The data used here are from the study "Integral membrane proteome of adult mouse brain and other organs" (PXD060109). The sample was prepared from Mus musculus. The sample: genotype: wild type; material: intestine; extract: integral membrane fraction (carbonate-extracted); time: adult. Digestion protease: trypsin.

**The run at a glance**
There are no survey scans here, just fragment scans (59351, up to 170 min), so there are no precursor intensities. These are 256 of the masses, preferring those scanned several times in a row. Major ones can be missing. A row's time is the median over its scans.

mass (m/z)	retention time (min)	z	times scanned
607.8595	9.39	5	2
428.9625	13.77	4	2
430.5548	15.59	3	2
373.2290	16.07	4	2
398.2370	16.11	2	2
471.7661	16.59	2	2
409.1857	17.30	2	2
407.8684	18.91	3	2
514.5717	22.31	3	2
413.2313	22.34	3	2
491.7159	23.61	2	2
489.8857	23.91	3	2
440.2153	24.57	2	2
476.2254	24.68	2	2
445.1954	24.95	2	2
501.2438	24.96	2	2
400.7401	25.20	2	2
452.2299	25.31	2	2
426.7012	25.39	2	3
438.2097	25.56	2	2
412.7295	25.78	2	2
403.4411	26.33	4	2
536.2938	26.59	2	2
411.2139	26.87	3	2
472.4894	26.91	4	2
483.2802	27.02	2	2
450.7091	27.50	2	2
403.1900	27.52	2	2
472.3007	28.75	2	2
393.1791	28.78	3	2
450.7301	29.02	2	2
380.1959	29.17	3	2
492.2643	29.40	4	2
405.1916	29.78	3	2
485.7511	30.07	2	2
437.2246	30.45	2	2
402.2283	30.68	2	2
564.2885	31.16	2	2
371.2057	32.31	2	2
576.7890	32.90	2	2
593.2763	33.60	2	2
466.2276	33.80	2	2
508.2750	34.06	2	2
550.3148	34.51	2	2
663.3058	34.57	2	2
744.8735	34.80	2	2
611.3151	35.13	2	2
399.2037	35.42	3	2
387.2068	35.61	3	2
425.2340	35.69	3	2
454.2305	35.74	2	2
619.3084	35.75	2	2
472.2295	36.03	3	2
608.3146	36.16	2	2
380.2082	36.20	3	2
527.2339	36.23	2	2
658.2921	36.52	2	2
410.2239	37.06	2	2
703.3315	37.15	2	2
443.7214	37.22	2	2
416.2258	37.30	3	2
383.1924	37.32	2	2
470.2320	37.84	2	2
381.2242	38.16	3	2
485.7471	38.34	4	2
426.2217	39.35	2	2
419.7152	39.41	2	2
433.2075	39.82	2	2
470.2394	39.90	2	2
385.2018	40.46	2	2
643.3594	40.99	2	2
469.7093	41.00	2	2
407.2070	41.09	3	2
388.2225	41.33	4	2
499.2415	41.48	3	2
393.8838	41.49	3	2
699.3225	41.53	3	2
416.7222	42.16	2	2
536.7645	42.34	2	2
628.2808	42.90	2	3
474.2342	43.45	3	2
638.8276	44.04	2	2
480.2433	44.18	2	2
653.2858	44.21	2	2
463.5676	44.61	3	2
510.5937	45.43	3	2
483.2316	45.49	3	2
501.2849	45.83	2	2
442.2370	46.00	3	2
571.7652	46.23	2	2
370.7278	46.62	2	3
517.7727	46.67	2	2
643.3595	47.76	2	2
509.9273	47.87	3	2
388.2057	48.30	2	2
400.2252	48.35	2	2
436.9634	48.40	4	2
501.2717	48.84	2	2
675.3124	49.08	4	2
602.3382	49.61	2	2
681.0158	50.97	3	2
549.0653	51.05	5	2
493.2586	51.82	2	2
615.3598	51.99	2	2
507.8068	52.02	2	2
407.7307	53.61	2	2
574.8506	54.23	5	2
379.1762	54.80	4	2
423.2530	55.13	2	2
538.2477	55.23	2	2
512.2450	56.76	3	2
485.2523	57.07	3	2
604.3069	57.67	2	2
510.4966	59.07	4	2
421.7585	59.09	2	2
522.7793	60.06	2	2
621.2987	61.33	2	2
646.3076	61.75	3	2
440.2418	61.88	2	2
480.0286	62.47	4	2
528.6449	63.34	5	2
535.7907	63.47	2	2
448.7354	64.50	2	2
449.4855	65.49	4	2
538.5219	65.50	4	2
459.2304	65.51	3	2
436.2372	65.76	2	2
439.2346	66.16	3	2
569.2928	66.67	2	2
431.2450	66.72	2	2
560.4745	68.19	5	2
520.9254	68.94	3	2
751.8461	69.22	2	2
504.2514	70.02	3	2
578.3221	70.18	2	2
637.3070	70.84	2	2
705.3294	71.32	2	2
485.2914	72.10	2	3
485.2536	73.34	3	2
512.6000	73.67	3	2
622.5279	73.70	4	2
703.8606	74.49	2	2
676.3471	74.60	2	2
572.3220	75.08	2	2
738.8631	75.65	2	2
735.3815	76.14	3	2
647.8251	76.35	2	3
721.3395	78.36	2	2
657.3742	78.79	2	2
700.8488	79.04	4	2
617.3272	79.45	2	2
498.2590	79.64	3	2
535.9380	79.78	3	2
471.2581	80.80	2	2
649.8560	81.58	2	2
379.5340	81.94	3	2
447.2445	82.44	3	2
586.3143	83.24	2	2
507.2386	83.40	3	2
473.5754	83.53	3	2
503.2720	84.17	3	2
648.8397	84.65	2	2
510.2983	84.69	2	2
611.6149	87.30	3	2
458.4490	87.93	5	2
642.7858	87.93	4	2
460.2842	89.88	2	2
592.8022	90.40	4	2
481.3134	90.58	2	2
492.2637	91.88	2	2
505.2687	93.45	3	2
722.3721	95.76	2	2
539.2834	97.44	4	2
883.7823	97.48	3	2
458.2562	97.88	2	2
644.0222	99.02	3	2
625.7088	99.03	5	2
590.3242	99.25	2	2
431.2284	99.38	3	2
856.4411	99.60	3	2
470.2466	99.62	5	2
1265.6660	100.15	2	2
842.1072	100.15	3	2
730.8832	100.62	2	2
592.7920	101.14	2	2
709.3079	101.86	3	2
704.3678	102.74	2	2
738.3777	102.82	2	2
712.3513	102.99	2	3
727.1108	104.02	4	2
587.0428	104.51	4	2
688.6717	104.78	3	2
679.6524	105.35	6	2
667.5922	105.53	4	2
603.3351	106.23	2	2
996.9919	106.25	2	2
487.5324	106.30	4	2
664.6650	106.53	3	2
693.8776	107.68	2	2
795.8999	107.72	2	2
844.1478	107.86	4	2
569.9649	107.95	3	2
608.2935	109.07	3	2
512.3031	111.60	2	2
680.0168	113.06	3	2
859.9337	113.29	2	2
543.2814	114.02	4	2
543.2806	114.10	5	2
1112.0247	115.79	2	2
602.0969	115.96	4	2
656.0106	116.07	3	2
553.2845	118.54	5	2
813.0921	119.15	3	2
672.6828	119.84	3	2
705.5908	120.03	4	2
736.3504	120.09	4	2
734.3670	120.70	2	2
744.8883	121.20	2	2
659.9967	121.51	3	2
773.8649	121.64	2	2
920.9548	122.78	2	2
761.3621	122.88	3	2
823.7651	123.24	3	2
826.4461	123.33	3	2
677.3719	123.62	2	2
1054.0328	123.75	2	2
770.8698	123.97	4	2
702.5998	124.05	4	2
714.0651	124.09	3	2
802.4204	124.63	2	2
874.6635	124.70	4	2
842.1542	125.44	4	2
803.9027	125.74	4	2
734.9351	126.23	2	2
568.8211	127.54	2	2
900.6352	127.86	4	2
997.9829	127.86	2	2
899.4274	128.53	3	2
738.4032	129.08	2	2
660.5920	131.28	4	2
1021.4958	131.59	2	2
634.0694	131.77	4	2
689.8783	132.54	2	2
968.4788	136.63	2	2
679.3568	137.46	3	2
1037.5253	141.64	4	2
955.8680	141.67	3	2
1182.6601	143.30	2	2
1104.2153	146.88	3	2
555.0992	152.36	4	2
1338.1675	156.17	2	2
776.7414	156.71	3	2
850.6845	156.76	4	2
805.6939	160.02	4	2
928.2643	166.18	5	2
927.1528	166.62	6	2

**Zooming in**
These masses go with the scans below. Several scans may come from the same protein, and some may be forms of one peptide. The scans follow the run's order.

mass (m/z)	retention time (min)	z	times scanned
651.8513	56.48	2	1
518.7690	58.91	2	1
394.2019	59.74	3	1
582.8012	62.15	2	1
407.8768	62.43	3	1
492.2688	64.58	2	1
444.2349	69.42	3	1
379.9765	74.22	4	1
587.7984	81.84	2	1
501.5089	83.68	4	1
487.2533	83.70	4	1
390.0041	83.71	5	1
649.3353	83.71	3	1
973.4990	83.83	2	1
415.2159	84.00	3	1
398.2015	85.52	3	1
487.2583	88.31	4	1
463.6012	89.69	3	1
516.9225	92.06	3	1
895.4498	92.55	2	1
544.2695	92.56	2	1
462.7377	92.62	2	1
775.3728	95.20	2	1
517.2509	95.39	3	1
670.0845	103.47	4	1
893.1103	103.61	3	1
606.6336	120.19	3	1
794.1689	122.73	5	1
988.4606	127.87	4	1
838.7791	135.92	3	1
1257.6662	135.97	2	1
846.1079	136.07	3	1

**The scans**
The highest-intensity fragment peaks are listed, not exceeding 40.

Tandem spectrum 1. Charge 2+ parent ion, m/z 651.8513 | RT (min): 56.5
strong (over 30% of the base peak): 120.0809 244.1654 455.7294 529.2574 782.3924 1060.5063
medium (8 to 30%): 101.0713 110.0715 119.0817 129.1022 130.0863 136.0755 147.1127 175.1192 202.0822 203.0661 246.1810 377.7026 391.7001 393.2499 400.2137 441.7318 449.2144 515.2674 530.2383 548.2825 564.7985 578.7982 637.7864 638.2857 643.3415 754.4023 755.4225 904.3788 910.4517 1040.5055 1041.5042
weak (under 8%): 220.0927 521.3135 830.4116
Peak assignments: 101.0713: imm(Q); 110.0715: imm(H); 120.0809: imm(F); 129.1022: y1-H2O; 130.0863: y1-NH3; 136.0755: imm(Y); 147.1127: y1; 246.1810: y2; 391.7001: b6++; 393.2499: y3; 449.2144: b3; 455.7294: b7++; 521.3135: y4; 548.2825: b4; 564.7985: y9-H2O++; 578.7982: b9++; 643.3415: parent-NH3++; 754.4023: a6; 755.4225: y6; 782.3924: b6; 910.4517: b7
Plausible peptides:
  RYEVPHQFVK | 0.99

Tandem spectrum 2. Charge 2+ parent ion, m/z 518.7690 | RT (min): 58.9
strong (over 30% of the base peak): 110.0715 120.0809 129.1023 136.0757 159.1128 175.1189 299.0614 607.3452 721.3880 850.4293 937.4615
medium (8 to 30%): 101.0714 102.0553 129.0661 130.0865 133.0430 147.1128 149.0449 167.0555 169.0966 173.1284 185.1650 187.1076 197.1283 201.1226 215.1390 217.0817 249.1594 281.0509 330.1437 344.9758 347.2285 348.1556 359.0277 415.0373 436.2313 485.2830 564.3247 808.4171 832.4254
Peak assignments: 102.0553: imm(E); 120.0809: imm(F); 129.1023: y1-H2O; 130.0865: y1-NH3; 147.1128: y1; 159.1128: a2; 169.0966: b2-H2O; 173.1284: int. SI-CO; 187.1076: b2; 201.1226: int. SI; 217.0817: int. SE; 330.1437: int. P[Oxidation]FS-H2O; 347.2285: y3; 348.1556: int. P[Oxidation]FS; 607.3452: y5; 721.3880: y6; 832.4254: y7-H2O; 850.4293: y7; 937.4615: y8
Plausible peptides:
  VSENP[Oxidation]FSIK | 0.75
  something unlisted | 0.25

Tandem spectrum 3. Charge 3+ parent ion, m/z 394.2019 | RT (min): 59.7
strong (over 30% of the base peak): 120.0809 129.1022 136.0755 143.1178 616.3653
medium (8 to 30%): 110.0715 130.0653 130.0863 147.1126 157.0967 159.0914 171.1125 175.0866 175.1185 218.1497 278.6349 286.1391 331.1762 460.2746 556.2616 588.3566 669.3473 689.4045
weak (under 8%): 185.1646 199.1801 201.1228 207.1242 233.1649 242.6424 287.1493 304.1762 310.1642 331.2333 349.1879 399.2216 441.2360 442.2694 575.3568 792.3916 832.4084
Peak assignments: 110.0715: imm(H); 120.0809: imm(F); 129.1022: y1-H2O; 130.0863: y1-NH3; 136.0755: imm(Y); 147.1126: y1; 159.0914: imm(W); 278.6349: b4++; 287.1493: b2-NH3; 304.1762: b2; 331.1762: y2-H2O; 349.1879: y2; 441.2360: b3; 556.2616: b4; 669.3473: b5; 832.4084: b6
Plausible peptides:
  FRHDLYW[Oxidation]K | 0.90

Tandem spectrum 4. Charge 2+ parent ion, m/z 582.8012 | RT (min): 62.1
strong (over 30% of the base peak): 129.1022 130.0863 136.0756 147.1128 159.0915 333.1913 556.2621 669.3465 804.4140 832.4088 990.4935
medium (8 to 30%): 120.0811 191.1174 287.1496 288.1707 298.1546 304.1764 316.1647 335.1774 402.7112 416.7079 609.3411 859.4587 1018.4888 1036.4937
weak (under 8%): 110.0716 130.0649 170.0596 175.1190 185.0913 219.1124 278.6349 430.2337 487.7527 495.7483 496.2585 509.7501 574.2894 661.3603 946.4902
Compared with scan 3, this peptide measures about 16.00 Da lighter. Recurring here: scan 3's b2, b4, b4++, b5, b6 and y1. Shifted by that mass: that scan's y2 to 333.1913.
Peak assignments: 110.0716: imm(H); 120.0811: imm(F); 129.1022: y1-H2O; 130.0863: y1-NH3; 136.0756: imm(Y); 147.1128: y1; 159.0915: imm(W); 278.6349: b4++; 287.1496: b2-NH3; 304.1764: b2; 316.1647: y2-NH3; 333.1913: y2; 335.1774: b5++; 416.7079: b6++; 496.2585: y3; 509.7501: b7++; 556.2621: b4; 574.2894: parent-NH3++; 609.3411: y4; 669.3465: b5; 804.4140: a6; 832.4088: b6; 990.4935: a7; 1018.4888: b7
Plausible peptides:
  FRHDLYWK | 0.98

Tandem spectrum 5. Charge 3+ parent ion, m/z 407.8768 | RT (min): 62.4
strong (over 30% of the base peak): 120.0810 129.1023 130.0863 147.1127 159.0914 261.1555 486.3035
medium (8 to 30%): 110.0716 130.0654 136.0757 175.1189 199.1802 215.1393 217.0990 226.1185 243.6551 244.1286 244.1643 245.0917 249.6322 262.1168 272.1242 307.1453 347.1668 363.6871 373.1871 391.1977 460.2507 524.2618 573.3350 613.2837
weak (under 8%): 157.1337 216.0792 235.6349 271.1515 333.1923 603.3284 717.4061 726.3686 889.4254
Relative to scan 4, the neutral mass is about 57.02 Da heavier. The peaks in common include scan 4's y1 and y2. Shifted by that mass, divided by the ion's charge: that scan's b4 to 613.2837, b4++ to 307.1453, b5 to 726.3686, b5++ to 363.6871, b6 to 889.4254.
Peak assignments: 110.0716: imm(H); 120.0810: imm(F); 129.1023: y1-H2O; 130.0863: y1-NH3; 136.0757: imm(Y); 147.1127: y1; 159.0914: imm(W); 249.6322: b3++; 307.1453: b4++; 333.1923: y2; 363.6871: b5++; 613.2837: b4; 726.3686: b5; 889.4254: b6
Plausible peptides:
  FRH[Carbamidomethyl]DLYWK | 0.70
  something unlisted | 0.30

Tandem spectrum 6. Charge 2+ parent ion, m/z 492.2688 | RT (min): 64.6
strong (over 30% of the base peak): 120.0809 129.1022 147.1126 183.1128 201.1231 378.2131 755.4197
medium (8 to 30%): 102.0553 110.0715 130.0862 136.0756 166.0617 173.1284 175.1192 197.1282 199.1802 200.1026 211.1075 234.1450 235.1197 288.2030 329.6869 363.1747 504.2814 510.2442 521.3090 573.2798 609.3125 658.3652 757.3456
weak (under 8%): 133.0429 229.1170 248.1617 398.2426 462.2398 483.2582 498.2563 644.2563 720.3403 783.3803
Against scan 1, the neutral mass is about 319.17 Da lighter. Recurring here: that scan's y1, y4 and y6. Shifted by that mass: scan 1's b4 to 229.1170 (b2 here).
Peak assignments: 102.0553: a1; 110.0715: imm(H); 120.0809: imm(F); 129.1022: y1-H2O; 130.0862: y1-NH3; 147.1126: y1; 197.1282: int. VP; 201.1231: a2; 211.1075: b2-H2O; 229.1170: b2; 235.1197: int. PH; 329.6869: y5++; 363.1747: int. PHQ; 378.2131: y6++; 483.2582: parent-H2O++; 504.2814: y4-NH3; 510.2442: int. PHQF; 521.3090: y4; 573.2798: b5-H2O; 609.3125: int. PHQFV; 658.3652: y5; 720.3403: b6-H2O; 755.4197: y6
Plausible peptides:
  EVPHQFVK | 0.98

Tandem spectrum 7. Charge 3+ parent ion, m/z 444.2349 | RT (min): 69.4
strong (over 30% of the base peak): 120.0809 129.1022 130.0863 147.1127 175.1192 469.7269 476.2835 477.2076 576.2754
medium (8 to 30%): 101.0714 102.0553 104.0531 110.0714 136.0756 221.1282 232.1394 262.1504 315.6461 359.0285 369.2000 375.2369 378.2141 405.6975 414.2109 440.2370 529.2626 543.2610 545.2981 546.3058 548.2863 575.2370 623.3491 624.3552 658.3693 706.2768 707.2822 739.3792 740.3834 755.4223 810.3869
Against scan 1, this peptide measures about 27.99 Da heavier. Shared peaks include that scan's y1 and y6. Moved by the same mass, divided by the ion's charge: that scan's b3 to 477.2076, b4 to 576.2754, b6 to 810.3869, b6++ to 405.6975, b7++ to 469.7269.
Peak assignments: 101.0714: imm(Q); 102.0553: imm(E); 110.0714: imm(H); 120.0809: imm(F); 129.1022: y1-H2O; 130.0863: y1-NH3; 136.0756: imm(Y); 147.1127: y1; 375.2369: y3-H2O; 378.2141: y6++; 405.6975: b6++; 469.7269: b7++; 477.2076: b3; 543.2610: b8++; 576.2754: b4; 658.3693: y5; 755.4223: y6; 810.3869: b6
Plausible peptides:
  [Formyl]-RYEVPHQFVK | 0.85
  something unlisted | 0.15

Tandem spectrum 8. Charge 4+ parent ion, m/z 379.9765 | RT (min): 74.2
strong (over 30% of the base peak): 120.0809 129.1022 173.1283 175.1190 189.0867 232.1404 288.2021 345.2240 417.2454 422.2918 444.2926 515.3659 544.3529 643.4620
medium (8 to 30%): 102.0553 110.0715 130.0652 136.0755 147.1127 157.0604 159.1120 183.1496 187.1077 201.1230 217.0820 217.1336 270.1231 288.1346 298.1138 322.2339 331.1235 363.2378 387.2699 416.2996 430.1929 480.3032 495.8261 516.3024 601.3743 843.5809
Peak assignments: 102.0553: imm(E); 120.0809: imm(F); 129.1022: y1-H2O; 147.1127: y1; 159.1120: a2; 187.1077: b2; 322.2339: y5++; 331.1235: int. SEN; 363.2378: y9+++; 416.2996: y3; 422.2918: y7++; 430.1929: b4; 495.8261: y8++; 515.3659: y4; 544.3529: y9++; 601.3743: y10++; 643.4620: y5; 843.5809: y7
Plausible peptides:
  VSENPFSIKVIRK | 0.99

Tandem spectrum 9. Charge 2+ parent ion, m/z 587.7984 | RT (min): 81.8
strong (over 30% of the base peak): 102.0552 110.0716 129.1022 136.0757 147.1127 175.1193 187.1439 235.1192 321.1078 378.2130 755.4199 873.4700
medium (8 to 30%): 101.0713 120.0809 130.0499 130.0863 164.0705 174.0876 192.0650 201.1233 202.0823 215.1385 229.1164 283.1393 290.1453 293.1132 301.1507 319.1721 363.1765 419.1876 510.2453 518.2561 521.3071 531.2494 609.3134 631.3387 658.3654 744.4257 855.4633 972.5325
Relative to scan 7, the neutral mass is about 156.10 Da lighter. Shared peaks include scan 7's y1, y5, y6 and y6++. Shifted by that mass: that scan's b3 to 321.1078 (b2 here).
Peak assignments: 101.0713: imm(Q); 102.0552: imm(E); 110.0716: imm(H); 120.0809: imm(F); 129.1022: y1-H2O; 130.0863: y1-NH3; 136.0757: imm(Y); 147.1127: y1; 164.0705: a1; 192.0650: b1; 201.1233: int. EV-CO; 229.1164: int. EV; 235.1192: int. PH; 293.1132: a2; 321.1078: b2; 363.1765: int. PHQ; 378.2130: y6++; 510.2453: int. PHQF; 521.3071: y4; 609.3134: int. PHQFV; 658.3654: y5; 755.4199: y6
Plausible peptides:
  [Formyl]-YEVPHQFVK | 0.85
  something unlisted | 0.15

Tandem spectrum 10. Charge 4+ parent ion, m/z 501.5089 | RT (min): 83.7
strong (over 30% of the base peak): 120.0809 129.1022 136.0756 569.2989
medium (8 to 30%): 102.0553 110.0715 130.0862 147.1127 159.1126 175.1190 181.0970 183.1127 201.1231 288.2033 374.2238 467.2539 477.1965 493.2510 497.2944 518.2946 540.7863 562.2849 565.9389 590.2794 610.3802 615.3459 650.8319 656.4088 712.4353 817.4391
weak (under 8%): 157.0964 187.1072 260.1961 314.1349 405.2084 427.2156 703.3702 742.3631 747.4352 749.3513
Peak assignments: 102.0553: imm(E); 110.0715: imm(H); 120.0809: imm(F); 136.0756: imm(Y); 175.1190: y1; 314.1349: int. PSE; 374.2238: y5++; 427.2156: b4; 467.2539: y7++; 477.1965: int. PSEY; 497.2944: y3; 540.7863: y8++; 562.2849: a5; 569.2989: y9++; 590.2794: b5; 610.3802: y4; 650.8319: y10++; 703.3702: b6; 747.4352: y5
Plausible peptides:
  LPSEYIYGFGEHIHK[Carbamidomethyl]R | 0.40
  LPSEYIYGFGEHIH[Carbamidomethyl]KR | 0.30
  something unlisted | 0.30
The site of the modification is ambiguous.

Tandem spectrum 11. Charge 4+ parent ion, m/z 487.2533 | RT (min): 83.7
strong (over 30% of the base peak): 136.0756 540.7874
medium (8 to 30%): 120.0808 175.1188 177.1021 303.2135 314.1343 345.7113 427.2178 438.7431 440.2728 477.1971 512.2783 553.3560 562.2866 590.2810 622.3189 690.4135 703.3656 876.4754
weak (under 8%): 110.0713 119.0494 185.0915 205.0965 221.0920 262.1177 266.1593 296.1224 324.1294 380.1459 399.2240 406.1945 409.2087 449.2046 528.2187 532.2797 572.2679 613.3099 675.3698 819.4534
Peak assignments: 110.0713: imm(H); 120.0808: imm(F); 136.0756: imm(Y); 175.1188: y1; 177.1021: int. GF-CO; 185.0915: int. PS; 205.0965: int. GF; 221.0920: int. YG; 262.1177: int. GFG; 266.1593: int. HK; 296.1224: int. PSE-H2O; 303.2135: y2; 314.1343: int. PSE; 324.1294: int. GEH; 345.7113: y5++; 380.1459: int. SEY; 399.2240: a4; 406.1945: int. EYI; 409.2087: b4-H2O; 427.2178: b4; 438.7431: y7++; 440.2728: y3; 477.1971: int. PSEY; 512.2783: y8++; 532.2797: y9-NH3++; 540.7874: y9++; 553.3560: y4; 562.2866: a5; 572.2679: b5-H2O; 590.2810: b5; 613.3099: y10-H2O++; 622.3189: y10++; 675.3698: a6; 690.4135: y5; 703.3656: b6; 819.4534: y6; 876.4754: y7
Plausible peptides:
  LPSEYIYGFGEHIHKR | 0.99

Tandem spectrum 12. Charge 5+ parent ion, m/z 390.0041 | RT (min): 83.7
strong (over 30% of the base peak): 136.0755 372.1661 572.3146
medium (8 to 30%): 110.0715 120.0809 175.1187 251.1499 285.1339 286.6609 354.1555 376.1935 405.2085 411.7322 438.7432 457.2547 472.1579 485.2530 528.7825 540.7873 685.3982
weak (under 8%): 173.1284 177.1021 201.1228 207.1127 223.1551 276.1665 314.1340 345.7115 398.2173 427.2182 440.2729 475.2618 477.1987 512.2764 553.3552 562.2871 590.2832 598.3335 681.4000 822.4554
Same neutral mass as scan 11, in a different charge state and at about the same time. Shared peaks include scan 11's b5, y1, y3, y4, y5++, y7++, y8++ and y9++.
Peak assignments: 110.0715: imm(H); 120.0809: imm(F); 136.0755: imm(Y); 175.1187: y1; 314.1340: int. PSE; 345.7115: y5++; 427.2182: b4; 438.7432: y7++; 440.2729: y3; 477.1987: int. PSEY; 512.2764: y8++; 540.7873: y9++; 553.3552: y4; 562.2871: a5; 590.2832: b5
Plausible peptides:
  LPSEYIYGFGEHIHKR | 0.99

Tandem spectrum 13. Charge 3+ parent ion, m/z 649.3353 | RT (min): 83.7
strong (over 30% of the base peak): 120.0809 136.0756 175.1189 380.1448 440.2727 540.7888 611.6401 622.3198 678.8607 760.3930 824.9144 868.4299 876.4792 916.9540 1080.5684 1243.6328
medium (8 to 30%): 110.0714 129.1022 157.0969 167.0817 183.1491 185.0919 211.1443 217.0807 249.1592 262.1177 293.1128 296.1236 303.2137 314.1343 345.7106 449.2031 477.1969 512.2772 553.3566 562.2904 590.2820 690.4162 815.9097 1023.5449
The same neutral mass as scan 11, at another charge and at about the same time. Recurring here: scan 11's y3, y4, y5, y5++, y7, y8++, y9++ and y10++.
Peak assignments: 110.0714: imm(H); 120.0809: imm(F); 136.0756: imm(Y); 157.0969: int. PS-CO; 167.0817: int. PS-H2O; 175.1189: y1; 183.1491: a2; 185.0919: int. PS; 211.1443: b2; 217.0807: int. SE; 262.1177: int. GFG; 293.1128: int. EY; 296.1236: int. PSE-H2O; 303.2137: y2; 314.1343: int. PSE; 345.7106: y5++; 380.1448: int. SEY; 440.2727: y3; 477.1969: int. PSEY; 512.2772: y8++; 540.7888: y9++; 553.3566: y4; 562.2904: a5; 590.2820: b5; 611.6401: y15+++; 622.3198: y10++; 678.8607: y11++; 690.4162: y5; 760.3930: y12++; 815.9097: y13-H2O++; 824.9144: y13++; 868.4299: y14++; 876.4792: y7; 916.9540: y15++; 1023.5449: y8; 1080.5684: y9; 1243.6328: y10
Plausible peptides:
  LPSEYIYGFGEHIHKR | 0.99

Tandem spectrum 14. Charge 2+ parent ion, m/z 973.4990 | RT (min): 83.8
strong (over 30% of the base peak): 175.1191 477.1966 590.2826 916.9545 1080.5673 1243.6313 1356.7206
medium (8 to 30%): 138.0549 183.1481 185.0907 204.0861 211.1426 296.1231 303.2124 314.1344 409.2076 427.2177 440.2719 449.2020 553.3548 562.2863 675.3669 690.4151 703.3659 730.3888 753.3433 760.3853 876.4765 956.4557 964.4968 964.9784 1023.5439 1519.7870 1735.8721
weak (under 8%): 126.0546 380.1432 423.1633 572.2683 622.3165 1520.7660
Same neutral mass as scan 13, at another charge and at about the same time. Recurring here: that scan's y5, y7, y8, y9, y10, y10++, y12++ and y15++.
Peak assignments: 175.1191: y1; 183.1481: a2; 185.0907: int. PS; 211.1426: b2; 296.1231: int. PSE-H2O; 303.2124: y2; 314.1344: int. PSE; 380.1432: int. SEY; 409.2076: b4-H2O; 427.2177: b4; 440.2719: y3; 477.1966: int. PSEY; 553.3548: y4; 562.2863: a5; 572.2683: b5-H2O; 590.2826: b5; 622.3165: y10++; 675.3669: a6; 690.4151: y5; 703.3659: b6; 753.3433: int. PSEYIY; 760.3853: y12++; 876.4765: y7; 916.9545: y15++; 964.4968: parent-H2O++; 964.9784: parent-NH3++; 1023.5439: y8; 1080.5673: y9; 1243.6313: y10; 1356.7206: y11; 1519.7870: y12; 1735.8721: y14
Plausible peptides:
  LPSEYIYGFGEHIHKR | 0.99

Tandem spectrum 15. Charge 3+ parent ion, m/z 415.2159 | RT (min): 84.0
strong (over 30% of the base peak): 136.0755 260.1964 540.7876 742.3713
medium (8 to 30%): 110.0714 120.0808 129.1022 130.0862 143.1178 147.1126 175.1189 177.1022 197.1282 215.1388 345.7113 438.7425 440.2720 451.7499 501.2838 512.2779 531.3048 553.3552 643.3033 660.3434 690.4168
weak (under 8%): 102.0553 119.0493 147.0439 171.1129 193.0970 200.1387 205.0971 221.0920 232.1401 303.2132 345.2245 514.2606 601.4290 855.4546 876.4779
Relative to scan 14, this peptide measures about 702.36 Da lighter. The peaks in common include scan 14's y1, y2, y3, y4, y5 and y7.
Peak assignments: 102.0553: imm(E); 110.0714: imm(H); 120.0808: imm(F); 136.0755: imm(Y); 175.1189: y1; 177.1022: int. GF-CO; 193.0970: a2; 205.0971: int. GF; 221.0920: b2; 303.2132: y2; 345.7113: y5++; 438.7425: y7++; 440.2720: y3; 512.2779: y8++; 540.7876: y9++; 553.3552: y4; 690.4168: y5; 876.4779: y7
Plausible peptides:
  YGFGEHIHKR | 0.99

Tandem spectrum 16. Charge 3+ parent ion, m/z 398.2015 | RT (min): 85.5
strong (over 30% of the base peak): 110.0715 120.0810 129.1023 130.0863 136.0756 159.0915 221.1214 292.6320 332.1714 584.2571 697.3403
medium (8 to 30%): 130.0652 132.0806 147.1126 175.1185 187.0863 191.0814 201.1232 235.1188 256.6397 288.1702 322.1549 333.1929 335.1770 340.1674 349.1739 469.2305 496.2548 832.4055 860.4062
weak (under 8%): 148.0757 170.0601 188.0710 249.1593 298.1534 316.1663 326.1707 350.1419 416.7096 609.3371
Against scan 4, the neutral mass is about 27.99 Da heavier. Shared peaks include scan 4's y1, y2, y3 and y4. Moved by the same mass, divided by the ion's charge: that scan's b2 to 332.1714, b4 to 584.2571, b4++ to 292.6320, b5 to 697.3403, b5++ to 349.1739.
Peak assignments: 110.0715: imm(H); 120.0810: imm(F); 129.1023: y1-H2O; 130.0863: y1-NH3; 136.0756: imm(Y); 147.1126: y1; 148.0757: a1; 159.0915: imm(W); 235.1188: b3++; 292.6320: b4++; 316.1663: y2-NH3; 332.1714: b2; 333.1929: y2; 340.1674: b5-H2O++; 349.1739: b5++; 469.2305: b3; 496.2548: y3; 584.2571: b4; 609.3371: y4; 697.3403: b5; 832.4055: a6; 860.4062: b6
Plausible peptides:
  [Formyl]-FRHDLYWK | 0.85
  something unlisted | 0.15

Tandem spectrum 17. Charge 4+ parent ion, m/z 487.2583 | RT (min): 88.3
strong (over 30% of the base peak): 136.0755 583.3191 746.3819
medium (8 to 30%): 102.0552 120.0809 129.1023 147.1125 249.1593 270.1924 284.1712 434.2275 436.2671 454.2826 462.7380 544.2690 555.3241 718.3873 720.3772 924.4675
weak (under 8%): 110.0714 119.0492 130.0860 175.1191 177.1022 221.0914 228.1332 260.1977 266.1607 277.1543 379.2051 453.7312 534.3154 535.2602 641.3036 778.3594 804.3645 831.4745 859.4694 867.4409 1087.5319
Peak assignments: 102.0552: imm(E); 110.0714: imm(H); 120.0809: imm(F); 129.1023: y1-H2O; 130.0860: y1-NH3; 136.0755: imm(Y); 147.1125: y1; 175.1191: b3-H2O++; 221.0914: int. YG; 249.1593: int. YI-CO; 266.1607: y2-H2O; 270.1924: b2; 277.1543: int. YI; 284.1712: y2; 434.2275: y7++; 436.2671: b4-H2O; 453.7312: y8-H2O++; 462.7380: y8++; 534.3154: y4; 535.2602: y9-H2O++; 544.2690: y9++; 555.3241: a5; 583.3191: b5; 718.3873: a6; 720.3772: y6; 746.3819: b6; 831.4745: a7; 859.4694: b7; 867.4409: y7; 924.4675: y8; 1087.5319: y9
Plausible peptides:
  RLPSEYIYGFGEHIHK | 0.90

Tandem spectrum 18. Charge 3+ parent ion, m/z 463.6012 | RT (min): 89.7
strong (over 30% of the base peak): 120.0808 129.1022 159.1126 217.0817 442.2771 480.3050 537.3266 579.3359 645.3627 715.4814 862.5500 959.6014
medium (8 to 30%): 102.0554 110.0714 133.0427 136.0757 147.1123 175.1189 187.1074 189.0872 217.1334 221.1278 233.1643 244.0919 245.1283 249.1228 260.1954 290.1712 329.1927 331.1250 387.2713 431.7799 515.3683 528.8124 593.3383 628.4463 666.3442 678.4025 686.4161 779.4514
Compared with scan 8, this peptide measures about 128.10 Da lighter. Shared peaks include that scan's b2. Moved by the same mass, divided by the ion's charge: that scan's y4 to 387.2713 (y3 here), y5 to 515.3683 (y4 here), y7 to 715.4814 (y6 here), y8++ to 431.7799 (y7++ here), y9++ to 480.3050 (y8++ here).
Peak assignments: 102.0554: imm(E); 120.0808: imm(F); 159.1126: a2; 175.1189: y1; 187.1074: b2; 189.0872: int. SE-CO; 217.0817: int. SE; 217.1334: int. PF-CO; 244.0919: int. EN; 245.1283: int. PF; 331.1250: int. SEN; 387.2713: y3; 431.7799: y7++; 480.3050: y8++; 515.3683: y4; 528.8124: y9-NH3++; 537.3266: y9++; 593.3383: y10-NH3++; 628.4463: y5; 645.3627: y11++; 715.4814: y6; 862.5500: y7; 959.6014: y8
Plausible peptides:
  VSENPFSIKVIR | 0.99

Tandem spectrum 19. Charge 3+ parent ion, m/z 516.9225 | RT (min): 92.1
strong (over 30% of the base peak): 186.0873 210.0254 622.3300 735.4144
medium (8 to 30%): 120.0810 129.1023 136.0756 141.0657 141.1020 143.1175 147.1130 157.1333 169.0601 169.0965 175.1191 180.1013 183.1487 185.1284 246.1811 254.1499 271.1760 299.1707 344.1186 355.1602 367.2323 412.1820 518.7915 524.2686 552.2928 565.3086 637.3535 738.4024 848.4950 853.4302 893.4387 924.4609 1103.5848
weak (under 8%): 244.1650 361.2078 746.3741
Peak assignments: 129.1023: y1-H2O; 136.0756: imm(Y); 147.1130: y1; 246.1811: y2; 344.1186: b4; 361.2078: y3; 524.2686: y4; 637.3535: y5; 738.4024: y6; 853.4302: y7; 924.4609: y8
Plausible peptides:
  DGNGIPAADTLYDVK | 0.99

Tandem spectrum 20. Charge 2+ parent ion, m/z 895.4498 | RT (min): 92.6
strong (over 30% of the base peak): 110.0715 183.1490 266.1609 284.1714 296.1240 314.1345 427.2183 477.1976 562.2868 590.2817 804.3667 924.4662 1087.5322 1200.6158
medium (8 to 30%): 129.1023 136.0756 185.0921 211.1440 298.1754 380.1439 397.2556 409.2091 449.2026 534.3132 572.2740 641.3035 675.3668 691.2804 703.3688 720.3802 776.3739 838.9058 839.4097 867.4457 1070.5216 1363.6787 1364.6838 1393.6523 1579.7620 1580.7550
Compared with scan 14, this peptide measures about 156.10 Da lighter. Shared peaks include scan 14's b2, b4, b5 and b6. Moved by the same mass: scan 14's y3 to 284.1714 (y2 here), y4 to 397.2556 (y3 here), y5 to 534.3132 (y4 here), y7 to 720.3802 (y6 here), y8 to 867.4457 (y7 here).
Peak assignments: 110.0715: imm(H); 129.1023: y1-H2O; 136.0756: imm(Y); 183.1490: a2; 185.0921: int. PS; 211.1440: b2; 266.1609: y2-H2O; 284.1714: y2; 296.1240: int. PSE-H2O; 298.1754: b3; 314.1345: int. PSE; 380.1439: int. SEY; 397.2556: y3; 409.2091: b4-H2O; 427.2183: b4; 477.1976: int. PSEY; 534.3132: y4; 562.2868: a5; 572.2740: b5-H2O; 590.2817: b5; 675.3668: a6; 703.3688: b6; 720.3802: y6; 838.9058: y14++; 839.4097: y14++ iso1; 867.4457: y7; 924.4662: y8; 1070.5216: b9; 1087.5322: y9; 1200.6158: y10; 1363.6787: y11; 1364.6838: y11 iso1; 1393.6523: b12; 1579.7620: y13; 1580.7550: y13 iso1
Plausible peptides:
  LPSEYIYGFGEHIHK | 0.99

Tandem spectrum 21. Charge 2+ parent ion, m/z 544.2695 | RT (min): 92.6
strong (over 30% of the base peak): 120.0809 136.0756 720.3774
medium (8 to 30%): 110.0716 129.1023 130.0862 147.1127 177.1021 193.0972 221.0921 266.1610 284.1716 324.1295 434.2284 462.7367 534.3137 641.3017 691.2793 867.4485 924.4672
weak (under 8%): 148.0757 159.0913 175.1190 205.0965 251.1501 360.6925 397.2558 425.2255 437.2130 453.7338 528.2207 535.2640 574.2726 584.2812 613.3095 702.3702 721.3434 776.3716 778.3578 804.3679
Relative to scan 15, the neutral mass is about 156.10 Da lighter. Recurring here: that scan's b2. Shifted by that mass: that scan's y2 to 147.1127 (y1 here), y3 to 284.1716 (y2 here), y4 to 397.2558 (y3 here), y5 to 534.3137 (y4 here), y7 to 720.3774 (y6 here).
Peak assignments: 110.0716: imm(H); 120.0809: imm(F); 129.1023: y1-H2O; 130.0862: y1-NH3; 136.0756: imm(Y); 147.1127: y1; 177.1021: int. GF-CO; 193.0972: a2; 205.0965: int. GF; 221.0921: b2; 251.1501: int. HI; 266.1610: y2-H2O; 284.1716: y2; 324.1295: int. GEH; 360.6925: y6++; 397.2558: y3; 425.2255: y7-H2O++; 434.2284: y7++; 437.2130: int. GEHI; 453.7338: y8-H2O++; 462.7367: y8++; 534.3137: y4; 535.2640: parent-H2O++; 691.2793: b6; 702.3702: y6-H2O; 720.3774: y6; 776.3716: a7; 804.3679: b7; 867.4485: y7; 924.4672: y8
Plausible peptides:
  YGFGEHIHK | 0.99

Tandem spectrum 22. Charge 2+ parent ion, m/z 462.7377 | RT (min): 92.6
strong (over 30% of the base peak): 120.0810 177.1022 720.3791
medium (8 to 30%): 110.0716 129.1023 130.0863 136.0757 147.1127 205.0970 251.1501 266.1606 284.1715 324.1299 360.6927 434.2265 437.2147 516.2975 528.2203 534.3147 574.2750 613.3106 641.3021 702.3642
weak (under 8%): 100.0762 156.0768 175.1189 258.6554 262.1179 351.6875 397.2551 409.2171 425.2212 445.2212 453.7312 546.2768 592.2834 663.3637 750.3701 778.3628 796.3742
Relative to scan 21, this peptide measures about 163.06 Da lighter. The peaks in common include scan 21's y1, y2, y3, y4, y6, y6++ and y7++. Shifted by that mass: that scan's b6 to 528.2203 (b5 here), b7 to 641.3021 (b6 here).
Peak assignments: 110.0716: imm(H); 120.0810: imm(F); 129.1023: y1-H2O; 130.0863: y1-NH3; 147.1127: y1; 177.1022: a2; 205.0970: b2; 251.1501: int. HI; 262.1179: b3; 266.1606: y2-H2O; 284.1715: y2; 324.1299: int. GEH; 351.6875: y6-H2O++; 360.6927: y6++; 397.2551: y3; 425.2212: y7-H2O++; 434.2265: y7++; 437.2147: int. GEHI; 453.7312: parent-H2O++; 528.2203: b5; 534.3147: y4; 613.3106: a6; 641.3021: b6; 702.3642: y6-H2O; 720.3791: y6; 750.3701: a7; 778.3628: b7
Plausible peptides:
  GFGEHIHK | 0.99

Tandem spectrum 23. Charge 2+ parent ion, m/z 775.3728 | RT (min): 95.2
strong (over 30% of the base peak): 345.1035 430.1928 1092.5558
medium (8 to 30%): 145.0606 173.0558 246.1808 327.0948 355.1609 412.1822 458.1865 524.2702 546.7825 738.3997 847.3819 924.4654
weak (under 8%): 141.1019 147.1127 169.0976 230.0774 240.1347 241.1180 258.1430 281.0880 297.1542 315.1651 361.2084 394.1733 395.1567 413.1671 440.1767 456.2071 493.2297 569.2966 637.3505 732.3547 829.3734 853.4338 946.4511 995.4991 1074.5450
Compared with scan 19, the neutral mass is about 0.99 Da heavier. Shared peaks include scan 19's y1, y2, y3, y4, y5, y6, y7 and y8. Shifted by that mass: that scan's b4 to 345.1035.
Peak assignments: 141.1019: int. PA-CO; 145.0606: a2; 147.1127: y1; 169.0976: int. PA; 173.0558: b2; 230.0774: int. GN[Deamidated]G; 240.1347: int. PAA; 246.1808: y2; 327.0948: b4-H2O; 345.1035: b4; 355.1609: int. PAAD; 361.2084: y3; 430.1928: a5; 440.1767: b5-H2O; 456.2071: int. PAADT; 458.1865: b5; 493.2297: int. DTLY; 524.2702: y4; 546.7825: y10++; 637.3505: y5; 738.3997: y6; 853.4338: y7; 924.4654: y8; 995.4991: y9; 1074.5450: y10-H2O; 1092.5558: y10
Plausible peptides:
  DGN[Deamidated]GIPAADTLYDVK | 0.98

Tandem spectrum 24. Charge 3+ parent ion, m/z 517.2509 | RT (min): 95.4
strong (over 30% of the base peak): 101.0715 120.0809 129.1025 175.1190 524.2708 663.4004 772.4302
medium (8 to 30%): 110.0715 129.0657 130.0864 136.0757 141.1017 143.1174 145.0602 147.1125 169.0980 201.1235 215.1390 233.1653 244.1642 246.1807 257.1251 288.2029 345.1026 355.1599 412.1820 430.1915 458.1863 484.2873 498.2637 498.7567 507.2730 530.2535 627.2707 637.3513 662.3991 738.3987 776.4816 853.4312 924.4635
The same neutral mass as scan 23, at another charge and at about the same time. Shared peaks include that scan's b5, y1, y2, y4, y5, y6, y7 and y8.
Peak assignments: 129.1025: y1-H2O; 130.0864: y1-NH3; 136.0757: imm(Y); 145.0602: a2; 147.1125: y1; 246.1807: y2; 345.1026: b4; 355.1599: int. PAAD; 430.1915: a5; 458.1863: b5; 524.2708: y4; 637.3513: y5; 738.3987: y6; 853.4312: y7; 924.4635: y8
Plausible peptides:
  DGN[Deamidated]GIPAADTLYDVK | 0.90

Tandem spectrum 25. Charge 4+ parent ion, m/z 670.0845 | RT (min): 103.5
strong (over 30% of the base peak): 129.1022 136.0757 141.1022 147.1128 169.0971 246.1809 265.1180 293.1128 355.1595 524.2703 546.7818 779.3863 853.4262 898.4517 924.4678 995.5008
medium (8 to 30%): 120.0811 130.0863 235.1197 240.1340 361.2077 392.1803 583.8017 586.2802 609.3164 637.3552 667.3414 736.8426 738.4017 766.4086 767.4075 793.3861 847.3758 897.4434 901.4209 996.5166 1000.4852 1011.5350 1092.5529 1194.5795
Compared with scan 23, the neutral mass is about 1127.58 Da heavier. The peaks in common include that scan's y4, y5, y6, y7, y8, y9, y10 and y10++.
Peak assignments: 120.0811: imm(F); 129.1022: y1-H2O; 130.0863: y1-NH3; 136.0757: imm(Y); 141.1022: int. PA-CO; 147.1128: y1; 169.0971: int. PA; 235.1197: int. PH; 240.1340: int. PAA; 246.1809: y2; 265.1180: a2; 293.1128: b2; 355.1595: int. PAAD; 361.2077: y3; 392.1803: b3; 524.2703: y4; 546.7818: y10++; 609.3164: int. PHQFV; 637.3552: y5; 736.8426: b13++; 738.4017: y6; 793.3861: b14++; 853.4262: y7; 901.4209: b7; 924.4678: y8; 995.5008: y9; 1000.4852: b8; 1092.5529: y10
Plausible peptides:
  YEVPHQFVKDGN[Deamidated]GIPAADTLYDVK | 0.90

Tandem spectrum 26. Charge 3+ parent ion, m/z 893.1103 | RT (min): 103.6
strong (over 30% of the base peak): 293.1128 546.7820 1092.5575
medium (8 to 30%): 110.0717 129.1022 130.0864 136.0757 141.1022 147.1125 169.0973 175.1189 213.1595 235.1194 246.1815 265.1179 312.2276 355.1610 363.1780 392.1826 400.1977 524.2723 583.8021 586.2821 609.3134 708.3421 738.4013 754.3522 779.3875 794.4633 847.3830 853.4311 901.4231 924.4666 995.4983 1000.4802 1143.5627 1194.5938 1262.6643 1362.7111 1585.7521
Same neutral mass as scan 25, at another charge and at about the same time. Shared peaks include scan 25's y2, y4, y6, y7, y8, y9, y10 and y10++.
Peak assignments: 110.0717: imm(H); 129.1022: y1-H2O; 130.0864: y1-NH3; 136.0757: imm(Y); 141.1022: int. PA-CO; 147.1125: y1; 169.0973: int. PA; 235.1194: int. PH; 246.1815: y2; 265.1179: a2; 293.1128: b2; 355.1610: int. PAAD; 363.1780: int. PHQ; 392.1826: b3; 524.2723: y4; 546.7820: y10++; 609.3134: int. PHQFV; 708.3421: b12++; 738.4013: y6; 754.3522: b6; 853.4311: y7; 901.4231: b7; 924.4666: y8; 995.4983: y9; 1000.4802: b8; 1092.5575: y10; 1143.5627: y21++; 1262.6643: y12; 1585.7521: b14
Plausible peptides:
  YEVPHQFVKDGN[Deamidated]GIPAADTLYDVK | 0.90

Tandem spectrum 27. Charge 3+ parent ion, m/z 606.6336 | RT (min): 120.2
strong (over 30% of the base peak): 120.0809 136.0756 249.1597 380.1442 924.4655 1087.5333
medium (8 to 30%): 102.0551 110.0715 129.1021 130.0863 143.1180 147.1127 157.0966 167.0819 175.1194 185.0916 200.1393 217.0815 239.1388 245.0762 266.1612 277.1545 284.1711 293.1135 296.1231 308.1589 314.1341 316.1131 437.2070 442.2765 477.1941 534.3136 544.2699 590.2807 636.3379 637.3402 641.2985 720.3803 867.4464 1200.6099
Compared with scan 20, the neutral mass is about 27.99 Da heavier. Shared peaks include that scan's y2, y4, y6, y7, y8, y9 and y10. Shifted by that mass: that scan's b2 to 239.1388.
Peak assignments: 102.0551: imm(E); 110.0715: imm(H); 120.0809: imm(F); 129.1021: y1-H2O; 130.0863: y1-NH3; 136.0756: imm(Y); 147.1127: y1; 157.0966: int. PS-CO; 167.0819: int. PS-H2O; 185.0916: int. PS; 217.0815: int. SE; 239.1388: b2; 249.1597: int. YI-CO; 266.1612: y2-H2O; 277.1545: int. YI; 284.1711: y2; 293.1135: int. EY; 296.1231: int. PSE-H2O; 308.1589: b3-H2O; 314.1341: int. PSE; 380.1442: int. SEY; 437.2070: b4-H2O; 477.1941: int. PSEY; 534.3136: y4; 544.2699: y9++; 590.2807: int. PSEYI; 720.3803: y6; 867.4464: y7; 924.4655: y8; 1087.5333: y9; 1200.6099: y10
Plausible peptides:
  [Formyl]-LPSEYIYGFGEHIHK | 0.80
  something unlisted | 0.20

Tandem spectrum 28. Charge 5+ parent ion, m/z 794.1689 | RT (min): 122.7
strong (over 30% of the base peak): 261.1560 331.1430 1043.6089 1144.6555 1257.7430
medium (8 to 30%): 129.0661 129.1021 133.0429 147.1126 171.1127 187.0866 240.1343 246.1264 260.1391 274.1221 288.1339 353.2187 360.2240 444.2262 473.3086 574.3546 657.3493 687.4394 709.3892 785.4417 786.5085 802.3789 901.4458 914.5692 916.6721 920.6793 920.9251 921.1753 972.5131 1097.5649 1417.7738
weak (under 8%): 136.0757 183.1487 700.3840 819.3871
Peak assignments: 129.1021: y1-H2O; 136.0757: imm(Y); 147.1126: y1; 260.1391: a2; 288.1339: b2; 819.3871: y8
Plausible peptides:
  TWPIFTRDEIPGDNNHNLYGHQTFFM[Oxidation]GIEDNSGK | 0.60
  something unlisted | 0.40
Probably mixed in: VAC[Carbamidomethyl]ITEQVLTLVNK, charge 2, m/z 794.44; its peaks: 171.1127: b2; 261.1560: y2; 331.1430: b3; 360.2240: y3; 444.2262: b4; 473.3086: y4; 574.3546: y5; 687.4394: y6; 786.5085: y7; 802.3789: b7; 901.4458: b8; 914.5692: y8; 1043.6089: y9; 1144.6555: y10; 1257.7430: y11; 1417.7738: y12

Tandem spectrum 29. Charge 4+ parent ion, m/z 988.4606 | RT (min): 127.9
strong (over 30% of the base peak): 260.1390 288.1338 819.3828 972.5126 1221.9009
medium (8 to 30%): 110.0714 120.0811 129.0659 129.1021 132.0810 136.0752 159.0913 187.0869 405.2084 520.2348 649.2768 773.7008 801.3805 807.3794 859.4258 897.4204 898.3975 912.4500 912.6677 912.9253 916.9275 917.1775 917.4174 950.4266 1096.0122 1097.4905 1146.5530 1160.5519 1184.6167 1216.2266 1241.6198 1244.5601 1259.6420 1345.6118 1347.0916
Peak assignments: 110.0714: imm(H); 120.0811: imm(F); 129.1021: y1-H2O; 136.0752: imm(Y); 159.0913: imm(W); 260.1390: a2; 288.1338: b2; 405.2084: y4; 520.2348: y5; 649.2768: y6; 819.3828: y8; 950.4266: y9; 1097.4905: y10; 1146.5530: b9; 1221.9009: y32+++; 1241.6198: b10-H2O; 1244.5601: y11; 1259.6420: b10; 1345.6118: y12
Plausible peptides:
  TWPIFTRDEIPGDNNHNLYGHQTFFMGIEDNSGK | 0.90

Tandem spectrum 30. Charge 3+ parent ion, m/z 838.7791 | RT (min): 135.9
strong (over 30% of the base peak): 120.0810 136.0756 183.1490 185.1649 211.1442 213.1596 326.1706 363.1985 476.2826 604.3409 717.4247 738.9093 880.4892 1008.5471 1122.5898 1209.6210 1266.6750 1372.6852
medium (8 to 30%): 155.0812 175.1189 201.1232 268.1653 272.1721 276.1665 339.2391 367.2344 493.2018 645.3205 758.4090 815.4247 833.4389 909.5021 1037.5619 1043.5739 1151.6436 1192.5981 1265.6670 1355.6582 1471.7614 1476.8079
Peak assignments: 120.0810: imm(F); 136.0756: imm(Y); 155.0812: int. GP; 175.1189: y1; 183.1490: int. PL-CO; 185.1649: a2; 201.1232: int. SI; 211.1442: int. PL; 213.1596: b2; 268.1653: int. IGP; 276.1665: y2; 363.1985: y3; 367.2344: int. GPLV; 476.2826: y4; 493.2018: int. YSNQ; 604.3409: y5; 645.3205: b6-H2O; 717.4247: y6; 758.4090: b7-H2O; 815.4247: b8-H2O; 833.4389: b8; 880.4892: y7; 1008.5471: y8; 1043.5739: b10; 1122.5898: y9; 1192.5981: y10-NH3; 1209.6210: y10; 1355.6582: y11-NH3; 1372.6852: y11; 1471.7614: y12
Plausible peptides:
  VLFDTSIGPLVYSNQYLQISTR | 0.99

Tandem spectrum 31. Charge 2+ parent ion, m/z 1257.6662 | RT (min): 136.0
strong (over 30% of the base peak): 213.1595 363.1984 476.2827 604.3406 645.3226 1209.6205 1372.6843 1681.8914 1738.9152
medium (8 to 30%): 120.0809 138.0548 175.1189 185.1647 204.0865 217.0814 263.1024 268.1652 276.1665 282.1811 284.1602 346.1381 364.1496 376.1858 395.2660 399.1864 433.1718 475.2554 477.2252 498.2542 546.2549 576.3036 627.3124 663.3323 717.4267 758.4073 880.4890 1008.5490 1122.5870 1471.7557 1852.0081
The same neutral mass as scan 30, in a different charge state and at about the same time. Shared peaks include that scan's y5, y6, y7, y8, y9, y10, y11 and y12.
Peak assignments: 120.0809: imm(F); 175.1189: y1; 185.1647: a2; 213.1595: b2; 217.0814: int. DT; 263.1024: int. FD; 268.1652: int. IGP; 276.1665: y2; 346.1381: int. FDT-H2O; 363.1984: y3; 364.1496: int. FDT; 376.1858: int. LFD; 475.2554: b4; 476.2827: y4; 576.3036: b5; 604.3406: y5; 645.3226: b6-H2O; 663.3323: b6; 717.4267: y6; 758.4073: b7-H2O; 880.4890: y7; 1008.5490: y8; 1122.5870: y9; 1209.6205: y10; 1372.6843: y11; 1471.7557: y12; 1681.8914: y14; 1738.9152: y15; 1852.0081: y16
Plausible peptides:
  VLFDTSIGPLVYSNQYLQISTR | 0.99

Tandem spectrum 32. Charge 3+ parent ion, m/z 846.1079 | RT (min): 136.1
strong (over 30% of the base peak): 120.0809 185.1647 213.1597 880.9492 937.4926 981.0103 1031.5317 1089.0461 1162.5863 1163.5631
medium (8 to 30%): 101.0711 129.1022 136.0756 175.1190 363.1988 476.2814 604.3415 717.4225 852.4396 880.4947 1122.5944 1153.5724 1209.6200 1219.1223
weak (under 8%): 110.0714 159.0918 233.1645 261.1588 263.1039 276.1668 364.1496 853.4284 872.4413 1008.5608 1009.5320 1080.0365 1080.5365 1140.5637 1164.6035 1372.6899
Peak assignments: no ion series assigned
Plausible peptides: no confident match

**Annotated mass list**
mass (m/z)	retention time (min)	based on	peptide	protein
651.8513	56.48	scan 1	RYEVPHQFVK	Sis
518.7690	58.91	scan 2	VSENP[Oxidation]FSIK (uncertain)	Sis, if the peptide is right
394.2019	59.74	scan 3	FRHDLYW[Oxidation]K	Sis
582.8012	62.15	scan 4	FRHDLYWK	Sis
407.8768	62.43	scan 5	FRH[Carbamidomethyl]DLYWK (uncertain)	Sis, if the peptide is right
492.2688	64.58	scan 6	EVPHQFVK	Sis
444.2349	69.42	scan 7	[Formyl]-RYEVPHQFVK	Sis
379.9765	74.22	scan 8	VSENPFSIKVIRK	Sis
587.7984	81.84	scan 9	[Formyl]-YEVPHQFVK	Sis
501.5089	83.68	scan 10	LPSEYIYGFGEHIHK[Carbamidomethyl]R (only a guess)	Sis, if the peptide is right
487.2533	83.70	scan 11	LPSEYIYGFGEHIHKR	Sis
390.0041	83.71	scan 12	LPSEYIYGFGEHIHKR	Sis
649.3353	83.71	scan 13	LPSEYIYGFGEHIHKR	Sis
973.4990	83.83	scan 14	LPSEYIYGFGEHIHKR	Sis
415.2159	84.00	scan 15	YGFGEHIHKR	Sis
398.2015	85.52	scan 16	[Formyl]-FRHDLYWK	Sis
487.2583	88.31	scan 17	RLPSEYIYGFGEHIHK	Sis
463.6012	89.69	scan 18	VSENPFSIKVIR	Sis
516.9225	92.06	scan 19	DGNGIPAADTLYDVK	Sis
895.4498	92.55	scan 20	LPSEYIYGFGEHIHK	Sis
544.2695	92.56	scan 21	YGFGEHIHK	Sis
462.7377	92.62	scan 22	GFGEHIHK	Sis
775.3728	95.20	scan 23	DGN[Deamidated]GIPAADTLYDVK	Sis
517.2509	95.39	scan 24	DGN[Deamidated]GIPAADTLYDVK	Sis
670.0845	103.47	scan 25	YEVPHQFVKDGN[Deamidated]GIPAADTLYDVK	Sis
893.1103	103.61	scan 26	YEVPHQFVKDGN[Deamidated]GIPAADTLYDVK	Sis
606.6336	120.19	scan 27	[Formyl]-LPSEYIYGFGEHIHK (uncertain)	Sis, if the peptide is right
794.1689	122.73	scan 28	TWPIFTRDEIPGDNNHNLYGHQTFFM[Oxidation]GIEDNSGK (uncertain)	Sis, if the peptide is right
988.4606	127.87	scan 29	TWPIFTRDEIPGDNNHNLYGHQTFFMGIEDNSGK	Sis
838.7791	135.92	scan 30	VLFDTSIGPLVYSNQYLQISTR	Sis
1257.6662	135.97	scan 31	VLFDTSIGPLVYSNQYLQISTR	Sis
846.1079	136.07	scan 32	not assigned	-

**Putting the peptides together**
- Scans 1, 3, 4, 6, 7, 8, 9, 11, 12, 13, 14, 15, 16, 17, 18, 19, 20, 21, 22, 23, 24, 25, 26, 29, 30 and 31: 16 peptides of Sucrase-isomaltase, intestinal (Sis, F8VQM5). These scans cover residues 159-196 and 201-280 of its 1818 residues. Scans 2, 5, 10, 27 and 28 may belong here too.